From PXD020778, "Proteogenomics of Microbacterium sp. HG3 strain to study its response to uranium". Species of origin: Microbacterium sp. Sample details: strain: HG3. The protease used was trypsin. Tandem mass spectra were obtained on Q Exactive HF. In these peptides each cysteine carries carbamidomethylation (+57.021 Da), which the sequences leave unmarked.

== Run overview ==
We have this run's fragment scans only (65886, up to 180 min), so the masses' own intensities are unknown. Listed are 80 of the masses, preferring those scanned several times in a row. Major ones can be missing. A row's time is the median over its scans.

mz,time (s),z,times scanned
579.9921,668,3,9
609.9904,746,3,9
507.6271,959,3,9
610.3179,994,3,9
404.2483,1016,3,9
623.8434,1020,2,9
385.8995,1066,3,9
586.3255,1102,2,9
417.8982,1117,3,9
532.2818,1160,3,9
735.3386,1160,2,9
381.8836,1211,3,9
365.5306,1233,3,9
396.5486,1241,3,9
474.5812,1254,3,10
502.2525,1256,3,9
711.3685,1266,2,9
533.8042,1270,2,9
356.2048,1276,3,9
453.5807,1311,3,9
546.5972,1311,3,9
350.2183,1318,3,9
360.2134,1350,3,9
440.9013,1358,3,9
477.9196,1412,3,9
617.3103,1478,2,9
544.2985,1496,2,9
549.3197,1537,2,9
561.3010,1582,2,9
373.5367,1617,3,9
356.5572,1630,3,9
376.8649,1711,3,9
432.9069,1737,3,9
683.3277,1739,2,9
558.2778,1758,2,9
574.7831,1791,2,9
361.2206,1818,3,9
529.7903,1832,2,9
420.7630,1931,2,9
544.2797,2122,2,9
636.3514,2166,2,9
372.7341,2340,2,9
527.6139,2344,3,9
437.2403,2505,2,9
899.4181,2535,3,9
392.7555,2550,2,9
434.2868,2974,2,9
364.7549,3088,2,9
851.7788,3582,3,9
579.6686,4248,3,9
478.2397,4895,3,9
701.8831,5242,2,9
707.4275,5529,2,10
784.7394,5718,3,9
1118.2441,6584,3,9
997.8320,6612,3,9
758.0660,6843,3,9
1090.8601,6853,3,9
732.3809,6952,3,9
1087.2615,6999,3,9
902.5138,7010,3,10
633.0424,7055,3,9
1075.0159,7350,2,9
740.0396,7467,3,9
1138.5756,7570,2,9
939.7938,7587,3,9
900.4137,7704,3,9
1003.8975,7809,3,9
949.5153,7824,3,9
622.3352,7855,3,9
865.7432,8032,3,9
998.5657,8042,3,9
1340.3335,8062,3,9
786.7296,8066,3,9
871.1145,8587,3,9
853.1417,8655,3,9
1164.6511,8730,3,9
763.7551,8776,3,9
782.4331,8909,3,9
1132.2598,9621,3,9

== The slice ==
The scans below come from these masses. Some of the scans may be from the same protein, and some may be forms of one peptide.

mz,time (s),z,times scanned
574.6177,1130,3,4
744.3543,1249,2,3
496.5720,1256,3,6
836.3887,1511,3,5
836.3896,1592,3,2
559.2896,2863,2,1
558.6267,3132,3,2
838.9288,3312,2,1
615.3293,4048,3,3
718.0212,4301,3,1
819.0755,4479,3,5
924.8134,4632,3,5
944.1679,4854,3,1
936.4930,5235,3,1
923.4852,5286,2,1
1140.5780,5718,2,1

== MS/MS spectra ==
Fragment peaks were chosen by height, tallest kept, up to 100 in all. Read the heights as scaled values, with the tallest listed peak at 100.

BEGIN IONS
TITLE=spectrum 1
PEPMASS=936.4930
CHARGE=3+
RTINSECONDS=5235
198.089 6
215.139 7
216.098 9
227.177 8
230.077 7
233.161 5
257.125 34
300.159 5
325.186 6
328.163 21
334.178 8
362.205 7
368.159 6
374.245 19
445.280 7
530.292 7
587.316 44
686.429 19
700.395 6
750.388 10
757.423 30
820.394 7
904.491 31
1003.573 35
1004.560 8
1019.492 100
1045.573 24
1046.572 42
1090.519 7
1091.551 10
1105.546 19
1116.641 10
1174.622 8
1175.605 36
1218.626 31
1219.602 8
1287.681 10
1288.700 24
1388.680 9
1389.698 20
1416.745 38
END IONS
Marked peaks: y4 (362.205), y6 (530.292), y7 (587.316), y8 (700.395), y9 (757.423), y10 (904.491), y11 (1003.573), y12 (1116.641), b2 (215.139), b10 (1105.546), b11 (1218.626), int(GTG-H2O) (198.089), int(GTG) (216.098), int(GIGP) (325.186)
Best hit: TLGQKEYVDAIEENTIVFGIGPAGTGK
Conf.: 90%

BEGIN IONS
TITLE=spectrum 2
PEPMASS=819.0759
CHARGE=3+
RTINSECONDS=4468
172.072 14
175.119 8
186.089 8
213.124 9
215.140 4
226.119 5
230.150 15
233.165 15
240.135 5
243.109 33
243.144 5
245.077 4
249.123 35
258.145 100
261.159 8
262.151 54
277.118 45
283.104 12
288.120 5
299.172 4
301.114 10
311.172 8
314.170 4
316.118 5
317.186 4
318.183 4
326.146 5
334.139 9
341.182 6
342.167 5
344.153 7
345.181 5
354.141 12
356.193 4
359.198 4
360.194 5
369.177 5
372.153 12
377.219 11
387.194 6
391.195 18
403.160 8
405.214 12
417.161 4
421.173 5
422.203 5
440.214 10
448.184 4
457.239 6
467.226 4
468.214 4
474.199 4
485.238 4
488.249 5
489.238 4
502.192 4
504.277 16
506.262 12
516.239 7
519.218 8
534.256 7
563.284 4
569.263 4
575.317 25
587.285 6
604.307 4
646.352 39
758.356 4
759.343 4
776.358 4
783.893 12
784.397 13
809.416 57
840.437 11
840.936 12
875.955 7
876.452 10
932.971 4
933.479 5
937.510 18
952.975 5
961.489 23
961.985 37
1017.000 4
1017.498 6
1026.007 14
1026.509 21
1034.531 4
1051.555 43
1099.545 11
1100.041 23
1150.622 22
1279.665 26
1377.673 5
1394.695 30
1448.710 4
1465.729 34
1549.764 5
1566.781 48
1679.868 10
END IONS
Marked peaks: y1 (175.119), y2 (262.151), y3 (391.195), y4 (504.277), y5 (575.317), y6 (646.352), y7 (809.416), y8 (937.510), y9 (1051.555), y10 (1150.622), y11 (1279.665), y12 (1394.695), y13 (1465.729), y14 (1566.781), y14^2 (783.893), y15 (1679.868), y15^2 (840.437), y16^2 (875.955), y17^2 (932.971), y18^2 (961.489), y19^2 (1026.007), y20^2 (1099.545), b3 (258.145), b4 (405.214), b5 (534.256), b8 (776.358), y9-NH3 (1034.531), y12-NH3 (1377.673), y13-NH3 (1448.710), y14-NH3 (1549.764), y18-NH3^2 (952.975), y19-H2O^2 (1017.000), y19-NH3^2 (1017.498), b3-H2O (240.135), a3 (230.150), a4 (377.219), a5 (506.262), int(GN) (172.072), int(NA) (186.089), int(LT) (215.140), int(IF-CO) (233.165), int(GNA) (243.109), int(NK) (243.144), int(DE) (245.077), int(FE-CO) (249.123), int(IF) (261.159), int(FE) (277.118), int(EGN-H2O) (283.104), int(TAD) (288.120), int(NAL) (299.172), int(EGN) (301.114), int(ALE) (314.170), int(GIF) (318.183), int(FEG) (334.139), int(GNAL) (356.193), int(EGNA) (372.153), int(TADE) (417.161), int(FEGN) (448.184), y14^2 13C (784.397), y15^2 13C (840.936), y16^2 13C (876.452), y17^2 13C (933.479), y18^2 13C (961.985), y19^2 13C (1026.509), y20^2 13C (1100.041)
Best hit: SGIFEGNALTADEVNKYAALESR
Conf.: 99%

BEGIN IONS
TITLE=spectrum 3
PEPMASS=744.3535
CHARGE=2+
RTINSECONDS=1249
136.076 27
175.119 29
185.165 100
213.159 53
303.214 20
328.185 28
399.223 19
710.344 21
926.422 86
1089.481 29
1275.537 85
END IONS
Marked peaks: y1 (175.119), y2 (303.214), y5 (710.344), y7 (926.422), y8 (1089.481), y10 (1275.537), b2 (213.159), b3 (328.185), b4 (399.223), a2 (185.165), imm. Y (136.076)
Best hit: IVDAYSEYDEKR
Conf.: 99%

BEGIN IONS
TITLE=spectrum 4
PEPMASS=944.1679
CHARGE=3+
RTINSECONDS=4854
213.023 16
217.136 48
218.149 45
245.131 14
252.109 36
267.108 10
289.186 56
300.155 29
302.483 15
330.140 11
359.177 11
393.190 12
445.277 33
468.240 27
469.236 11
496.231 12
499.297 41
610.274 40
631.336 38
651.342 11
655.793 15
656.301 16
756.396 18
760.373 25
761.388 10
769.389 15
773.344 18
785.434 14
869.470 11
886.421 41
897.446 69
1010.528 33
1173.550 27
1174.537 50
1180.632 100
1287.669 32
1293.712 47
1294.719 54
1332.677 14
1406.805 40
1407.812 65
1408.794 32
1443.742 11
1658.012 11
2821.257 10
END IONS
Marked peaks: nothing assigned
Best hit: unknown
Several fragments fit a peptide of similar m/z: MLNHNYIGTEHILLGLIHEGEGVAAK (3+, m/z 943.83): y2 (218.149), b2 (245.131), y3 (289.186), b3 (359.177), y5 (445.277), b4 (496.231), b5 (610.274), b6 (773.344), b7 (886.421), y9 (897.446), y10 (1010.528), y12 (1180.632), y13 (1293.712), y14 (1406.805)

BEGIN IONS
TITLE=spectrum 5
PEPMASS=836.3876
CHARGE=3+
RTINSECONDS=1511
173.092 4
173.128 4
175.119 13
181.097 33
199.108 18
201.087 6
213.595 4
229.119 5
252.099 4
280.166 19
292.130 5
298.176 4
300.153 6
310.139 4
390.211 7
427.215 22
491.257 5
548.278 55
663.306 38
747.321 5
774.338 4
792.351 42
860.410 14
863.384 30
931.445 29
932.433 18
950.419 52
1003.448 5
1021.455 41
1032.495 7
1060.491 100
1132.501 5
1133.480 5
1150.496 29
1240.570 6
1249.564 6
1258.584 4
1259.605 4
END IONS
Marked peaks: y1 (175.119), y3 (390.211), y4 (491.257), y5 (548.278), y6 (663.306), y7 (792.351), y8 (863.384), y9 (950.419), y10 (1021.455), y11 (1150.496), y12 (1249.564), b7 (747.321), b8 (860.410), b9 (931.445), b10 (1060.491), b12 (1258.584), y7-H2O (774.338), y10-H2O (1003.448), y11-NH3 (1133.480), b12-H2O (1240.570), a10 (1032.495), int(AE-CO) (173.092), int(PT-H2O) (181.097), int(PT) (199.108), int(AE) (201.087), int(VE) (229.119), int(PTV-H2O) (280.166), int(PTV) (298.176), int(VEA) (300.153), int(EPTV) (427.215)
Best hit: STGERDTIAEPTVEASAEN(deam)GTTNR
Conf.: 99%

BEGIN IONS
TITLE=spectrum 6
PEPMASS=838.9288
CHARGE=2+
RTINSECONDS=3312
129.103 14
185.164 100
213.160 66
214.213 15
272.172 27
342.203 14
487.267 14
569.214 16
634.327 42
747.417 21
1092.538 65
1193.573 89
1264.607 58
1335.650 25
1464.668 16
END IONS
Marked peaks: y2 (272.172), y4 (487.267), y5 (634.327), y6 (747.417), y9 (1092.538), y10 (1193.573), y11 (1264.607), y12 (1335.650), y13 (1464.668), b2 (213.160), b3 (342.203), a2 (185.164)
Best hit: LVEAATSEEIFTNPR
Conf.: 99%

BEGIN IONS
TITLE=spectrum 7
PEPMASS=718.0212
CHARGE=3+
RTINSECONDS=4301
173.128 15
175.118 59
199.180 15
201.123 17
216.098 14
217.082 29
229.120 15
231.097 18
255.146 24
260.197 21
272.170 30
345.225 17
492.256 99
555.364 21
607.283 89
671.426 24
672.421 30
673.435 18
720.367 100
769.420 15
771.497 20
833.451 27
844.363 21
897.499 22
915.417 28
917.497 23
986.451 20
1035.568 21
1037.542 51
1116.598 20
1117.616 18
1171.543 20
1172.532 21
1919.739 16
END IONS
Marked peaks: y1 (175.118), y2 (272.170), y4 (492.256), y5 (607.283), y6 (720.367), y7 (833.451), y9 (1037.542), b8 (915.417), b9 (986.451), b11 (1171.543), y2-NH3 (255.146), int(LS-CO) (173.128), int(LS) (201.123), int(SQ) (216.098), int(LD) (229.120)
Best hit: DRLSQEDAAQGFLLDGYPR selected as M+1
Conf.: 98%

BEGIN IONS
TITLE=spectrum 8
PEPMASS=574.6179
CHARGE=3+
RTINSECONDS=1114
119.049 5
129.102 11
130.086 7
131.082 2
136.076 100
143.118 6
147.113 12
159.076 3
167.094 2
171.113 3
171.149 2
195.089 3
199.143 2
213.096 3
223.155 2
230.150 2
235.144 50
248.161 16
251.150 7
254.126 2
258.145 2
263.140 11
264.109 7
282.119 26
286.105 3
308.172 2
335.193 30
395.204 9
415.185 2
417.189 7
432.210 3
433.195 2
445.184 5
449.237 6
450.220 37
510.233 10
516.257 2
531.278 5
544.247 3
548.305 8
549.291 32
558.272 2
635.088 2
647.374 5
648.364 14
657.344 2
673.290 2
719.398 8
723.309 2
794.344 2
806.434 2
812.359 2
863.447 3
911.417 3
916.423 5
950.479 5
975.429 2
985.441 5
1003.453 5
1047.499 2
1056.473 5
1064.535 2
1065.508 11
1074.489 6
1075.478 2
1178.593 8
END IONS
Marked peaks: nothing assigned
Best hit: unknown
Several fragments fit a peptide of similar m/z: VYSGHLDSGSAVVNSTK (3+, m/z 574.29): y1 (147.113), y2 (248.161), b2 (263.140), y3 (335.193), y4 (449.237), y5 (548.305), y6 (647.374), b10 (1003.453), b11 (1074.489)

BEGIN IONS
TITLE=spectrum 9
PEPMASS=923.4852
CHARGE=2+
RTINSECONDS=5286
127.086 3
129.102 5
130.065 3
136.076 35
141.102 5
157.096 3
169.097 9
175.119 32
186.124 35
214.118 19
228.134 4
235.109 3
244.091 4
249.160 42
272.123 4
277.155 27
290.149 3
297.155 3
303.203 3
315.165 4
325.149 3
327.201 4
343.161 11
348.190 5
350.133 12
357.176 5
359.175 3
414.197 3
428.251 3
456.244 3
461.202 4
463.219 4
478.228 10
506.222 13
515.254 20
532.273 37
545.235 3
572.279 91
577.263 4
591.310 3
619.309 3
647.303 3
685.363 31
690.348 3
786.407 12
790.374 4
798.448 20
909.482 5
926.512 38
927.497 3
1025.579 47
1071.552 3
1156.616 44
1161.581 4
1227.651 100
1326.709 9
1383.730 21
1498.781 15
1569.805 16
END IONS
Marked peaks: y1 (175.119), y2 (290.149), y4 (515.254), y5 (572.279), y6 (685.363), y7 (798.448), y8 (926.512), y9 (1025.579), y10 (1156.616), y11 (1227.651), y12 (1326.709), y13 (1383.730), y14 (1498.781), y15 (1569.805), b2 (277.155), b3 (348.190), b4 (463.219), b6 (619.309), b7 (690.348), y8-NH3 (909.482), a2 (249.160), a6 (591.310), int(GV-CO) (129.102), int(GV) (157.096), int(VQ) (228.134), int(YA) (235.109), int(QD) (244.091), int(DGV) (272.123), int(ADGV) (343.161), int(YAD) (350.133), int(MVQ) (359.175), imm. Y (136.076)
Best hit: IYADGVAMVQLLGPQDR
Conf.: 99%

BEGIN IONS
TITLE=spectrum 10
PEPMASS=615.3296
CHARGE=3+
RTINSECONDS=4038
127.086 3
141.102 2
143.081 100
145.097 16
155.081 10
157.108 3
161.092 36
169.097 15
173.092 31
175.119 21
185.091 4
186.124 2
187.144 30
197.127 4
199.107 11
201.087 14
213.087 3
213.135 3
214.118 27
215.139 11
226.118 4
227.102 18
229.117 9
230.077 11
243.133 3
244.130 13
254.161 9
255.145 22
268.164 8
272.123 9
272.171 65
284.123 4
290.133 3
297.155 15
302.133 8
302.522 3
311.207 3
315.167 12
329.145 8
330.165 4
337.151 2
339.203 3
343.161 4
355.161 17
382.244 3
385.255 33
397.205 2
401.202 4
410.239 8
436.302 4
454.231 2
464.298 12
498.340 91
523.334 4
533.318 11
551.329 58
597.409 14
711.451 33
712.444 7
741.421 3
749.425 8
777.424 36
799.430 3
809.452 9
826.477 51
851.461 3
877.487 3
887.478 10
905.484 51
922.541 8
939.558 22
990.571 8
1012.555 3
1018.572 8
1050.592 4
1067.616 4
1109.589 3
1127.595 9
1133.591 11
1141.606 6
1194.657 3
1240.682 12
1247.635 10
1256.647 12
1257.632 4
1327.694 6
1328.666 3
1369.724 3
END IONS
Marked peaks: y2 (161.092), y3 (290.133), y16^2 (851.461), b2 (143.081), b3 (214.118), b4 (315.167), b10 (1012.555), y3-H2O (272.123), y4-H2O (343.161), b4-H2O (297.155), b5-H2O (410.239), a3 (186.124)
Best hit: AAATIDALREKLETAEAA
Conf.: 90%
Probably co-isolated: RPPLSPEQIDNVLIPR (3+, m/z 615.35): y1 (175.119), b2 (254.161), y2 (272.171), y3 (385.255), b4 (464.298), y4 (498.340), b5 (551.329), y5 (597.409), y6 (711.451), b7 (777.424), y7 (826.477), b8 (905.484), y8 (939.558), b9 (1018.572), y9 (1067.616), b10 (1133.591), b11 (1247.635)

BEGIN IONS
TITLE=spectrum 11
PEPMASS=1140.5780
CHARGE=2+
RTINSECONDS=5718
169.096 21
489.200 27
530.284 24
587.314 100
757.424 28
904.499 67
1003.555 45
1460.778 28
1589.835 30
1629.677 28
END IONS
Compared with scan 1, this peptide measures about 527.32 Da lighter. The peaks in common include scan 1's y6, y7, y9, y10 and y11.
Marked peaks: y6 (530.284), y7 (587.314), y9 (757.424), y10 (904.499), y11 (1003.555), y15 (1460.778), y16 (1589.835), b4-H2O (489.200), int(PA) (169.096)
Best hit: EYVDAIEENTIVFGIGPAGTGK
Conf.: 90%

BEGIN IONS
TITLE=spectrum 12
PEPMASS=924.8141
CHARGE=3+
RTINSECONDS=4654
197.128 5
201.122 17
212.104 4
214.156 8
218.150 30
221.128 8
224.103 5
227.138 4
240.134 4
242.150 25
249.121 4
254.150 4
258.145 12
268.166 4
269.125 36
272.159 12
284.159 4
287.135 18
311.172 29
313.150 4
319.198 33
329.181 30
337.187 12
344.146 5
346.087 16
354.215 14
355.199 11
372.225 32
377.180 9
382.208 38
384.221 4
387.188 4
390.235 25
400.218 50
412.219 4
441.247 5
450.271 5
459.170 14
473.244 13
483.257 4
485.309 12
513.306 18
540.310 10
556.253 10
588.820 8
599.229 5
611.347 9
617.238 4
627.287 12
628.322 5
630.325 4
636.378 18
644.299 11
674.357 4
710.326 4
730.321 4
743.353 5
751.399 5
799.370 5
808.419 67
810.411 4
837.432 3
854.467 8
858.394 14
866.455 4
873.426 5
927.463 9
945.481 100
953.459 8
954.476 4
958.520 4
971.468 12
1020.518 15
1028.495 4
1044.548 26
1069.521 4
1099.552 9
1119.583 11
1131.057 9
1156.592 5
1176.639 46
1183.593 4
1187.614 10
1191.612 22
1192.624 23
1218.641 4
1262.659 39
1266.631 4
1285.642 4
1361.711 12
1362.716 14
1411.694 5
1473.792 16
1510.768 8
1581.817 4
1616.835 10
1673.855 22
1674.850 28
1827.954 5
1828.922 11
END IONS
Marked peaks: y2 (218.150), y3 (319.198), y4 (390.235), y6 (636.378), y7 (751.399), y8 (808.419), y9 (945.481), y9^2 (473.244), y10 (1044.548), y11 (1191.612), y12 (1262.659), y13 (1361.711), y16 (1616.835), y17 (1673.855), y17^2 (837.432), b3 (242.150), b4 (329.181), b5 (400.218), b6 (513.306), b7 (628.322), b8 (743.353), b9 (858.394), b10 (971.468), b11 (1099.552), b12 (1156.592), b15 (1411.694), b16 (1510.768), b17 (1581.817), b19 (1827.954), y2-NH3 (201.122), y4-H2O (372.225), y9-H2O (927.463), b4-H2O (311.172), b5-H2O (382.208), b10-H2O (953.459), b24-NH3^2 (1183.593), a3 (214.156), a6 (485.309), int(GIS-H2O) (240.134), int(ISA-H2O) (254.150), int(GIS) (258.145), int(ISA) (272.159), int(GPSA) (313.150), int(LDD) (344.146), int(DDD) (346.087), int(PSAV) (355.199), int(SALD) (387.188), int(LDDD) (459.170), y11 13C (1192.624), y13 13C (1362.716), y17 13C (1674.850)
Best hit: AGISALDDDLKGPSAVAFVHGDFVATAK
Conf.: 99%

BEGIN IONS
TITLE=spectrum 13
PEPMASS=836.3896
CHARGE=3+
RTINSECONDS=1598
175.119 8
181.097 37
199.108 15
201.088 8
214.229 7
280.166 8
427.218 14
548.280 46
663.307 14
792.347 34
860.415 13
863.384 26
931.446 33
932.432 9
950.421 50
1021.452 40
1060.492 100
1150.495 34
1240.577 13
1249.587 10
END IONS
Same precursor as scan 5. The peaks in common include that scan's y1, y5, y6, y7, y8, y9, y10 and y11.
Marked peaks: y1 (175.119), y5 (548.280), y6 (663.307), y7 (792.347), y8 (863.384), y9 (950.421), y10 (1021.452), y11 (1150.495), b8 (860.415), b9 (931.446), b10 (1060.492), b12-H2O (1240.577), int(PT-H2O) (181.097), int(PT) (199.108), int(AE) (201.088), int(EPTV) (427.218)
Best hit: STGERDTIAEPTVEASAEN(deam)GTTNR
Conf.: 98%

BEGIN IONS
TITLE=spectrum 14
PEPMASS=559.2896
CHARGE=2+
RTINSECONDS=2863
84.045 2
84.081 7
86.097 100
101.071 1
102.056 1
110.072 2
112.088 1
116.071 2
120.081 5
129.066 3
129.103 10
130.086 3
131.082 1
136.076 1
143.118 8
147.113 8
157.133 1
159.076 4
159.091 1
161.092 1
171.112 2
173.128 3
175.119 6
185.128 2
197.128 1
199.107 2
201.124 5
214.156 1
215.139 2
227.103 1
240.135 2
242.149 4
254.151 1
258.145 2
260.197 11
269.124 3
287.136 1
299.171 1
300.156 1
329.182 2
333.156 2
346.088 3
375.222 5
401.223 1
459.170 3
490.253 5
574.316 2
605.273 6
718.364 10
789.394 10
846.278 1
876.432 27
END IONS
Marked peaks: y1 (147.113), y2 (260.197), y3 (375.222), y4 (490.253), y5 (605.273), y6 (718.364), y7 (789.394), y8 (876.432), b2 (129.066), b3 (242.149), b4 (329.182), y1-H2O (129.103), y1-NH3 (130.086), a2 (101.071), a3 (214.156), int(SA-CO) (131.082), int(GI-CO) (143.118), int(AL-CO) (157.133), int(SA) (159.076), int(GI) (171.112), int(IS-CO) (173.128), int(AL) (185.128), int(IS) (201.124), int(GIS-H2O) (240.135), int(GIS) (258.145), int(ALD) (300.156), int(DDD) (346.088), int(LDDD) (459.170), imm. K-NH3 (84.081), imm. L/I (86.097)
Best hit: AGISALDDDLK
Conf.: 99%

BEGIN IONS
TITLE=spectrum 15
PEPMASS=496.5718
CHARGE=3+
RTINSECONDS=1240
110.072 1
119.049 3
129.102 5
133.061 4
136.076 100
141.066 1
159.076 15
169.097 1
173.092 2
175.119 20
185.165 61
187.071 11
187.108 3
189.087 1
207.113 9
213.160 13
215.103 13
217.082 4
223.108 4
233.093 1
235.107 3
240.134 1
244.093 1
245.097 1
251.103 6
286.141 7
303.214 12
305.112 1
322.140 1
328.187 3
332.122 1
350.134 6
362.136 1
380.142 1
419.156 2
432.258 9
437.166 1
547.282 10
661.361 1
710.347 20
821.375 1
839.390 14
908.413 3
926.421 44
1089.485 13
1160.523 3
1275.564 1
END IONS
Same neutral mass as scan 3, in a different charge state and at about the same time. Shared peaks include scan 3's b2, b3, y1, y2, y5, y7 and y8.
Marked peaks: y1 (175.119), y2 (303.214), y3 (432.258), y4 (547.282), y5 (710.347), y6 (839.390), y7 (926.421), y8 (1089.485), y9 (1160.523), b2 (213.160), b3 (328.187), y6-H2O (821.375), y7-H2O (908.413), a2 (185.165), int(DA-CO) (159.076), int(DA) (187.071), int(VD-CO) (187.108), int(SE-CO) (189.087), int(AY-CO) (207.113), int(VD) (215.103), int(SE) (217.082), int(YS-CO) (223.108), int(YS-H2O) (233.093), int(AY) (235.107), int(YS) (251.103), int(VDA) (286.141), int(AYS) (322.140), int(DAY) (350.134), int(YSE-H2O) (362.136), int(YSE) (380.142), int(DAYS) (437.166), imm. Y (136.076)
Best hit: IVDAYSEYDEKR
Conf.: 99%

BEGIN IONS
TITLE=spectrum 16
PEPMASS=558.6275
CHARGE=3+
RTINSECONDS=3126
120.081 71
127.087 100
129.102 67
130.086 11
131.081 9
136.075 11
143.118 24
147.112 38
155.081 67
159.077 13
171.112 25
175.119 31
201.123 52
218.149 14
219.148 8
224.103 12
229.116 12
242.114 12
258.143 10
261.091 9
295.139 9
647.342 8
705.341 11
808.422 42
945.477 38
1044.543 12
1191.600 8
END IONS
Relative to scan 12, the neutral mass is about 1098.56 Da lighter. Recurring here: scan 12's y2, y8, y9, y10 and y11.
Marked peaks: y1 (147.112), y2 (218.149), y8 (808.422), y9 (945.477), y10 (1044.543), y11 (1191.600), b2 (155.081), b3 (242.114), y1-H2O (129.102), y1-NH3 (130.086), y2-NH3 (201.123), b3-H2O (224.103), b4-H2O (295.139), a2 (127.087), int(SA-CO) (131.081), int(AV-CO) (143.118), int(SA) (159.077), int(AV) (171.112), int(SAV) (258.143), imm. F (120.081)
Best hit: GPSAVAFVHGDFVATAK
Conf.: 99%

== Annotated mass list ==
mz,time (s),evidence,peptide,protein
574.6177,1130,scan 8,unknown,-
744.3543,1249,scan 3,IVDAYSEYDEKR,PhoH-like protein (A0A4Y4B337)
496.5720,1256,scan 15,IVDAYSEYDEKR,PhoH-like protein (A0A4Y4B337)
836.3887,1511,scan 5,STGERDTIAEPTVEASAEN(deam)GTTNR,-
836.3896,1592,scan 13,STGERDTIAEPTVEASAEN(deam)GTTNR,-
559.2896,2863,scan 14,AGISALDDDLK,rplJ
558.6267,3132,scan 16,GPSAVAFVHGDFVATAK,rplJ
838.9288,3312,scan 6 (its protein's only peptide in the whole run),LVEAATSEEIFTNPR,ABC transporter ATP-binding protein (A0AAJ5VCQ4) (rests on one peptide)
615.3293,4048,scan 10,AAATIDALREKLETAEAA,rplJ
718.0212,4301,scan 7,DRLSQEDAAQGFLLDGYPR selected as M+1,-
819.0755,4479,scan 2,SGIFEGNALTADEVNKYAALESR,rplJ
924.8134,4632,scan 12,AGISALDDDLKGPSAVAFVHGDFVATAK,rplJ
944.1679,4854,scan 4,unknown,-
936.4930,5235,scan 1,TLGQKEYVDAIEENTIVFGIGPAGTGK,PhoH-like protein (A0A4Y4B337)
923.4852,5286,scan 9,IYADGVAMVQLLGPQDR,PhoH-like protein (A0A4Y4B337)
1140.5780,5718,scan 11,EYVDAIEENTIVFGIGPAGTGK,PhoH-like protein (A0A4Y4B337)

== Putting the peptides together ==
- Scans 1, 3, 9, 11 and 15: 4 peptides of PhoH-like protein (F6W70_09560, A0A4Y4B337, Microbacterium maritypicum). These scans cover residues 23-39, 129-155 and 322-333 of its 370 residues.
- Scans 2, 10, 12, 14 and 16: 5 peptides of 50S ribosomal protein L10 (rplJ, A0ACD4B453, Microbacterium maritypicum). These scans cover residues 62-89, 105-127 and 145-162 of its 162 residues.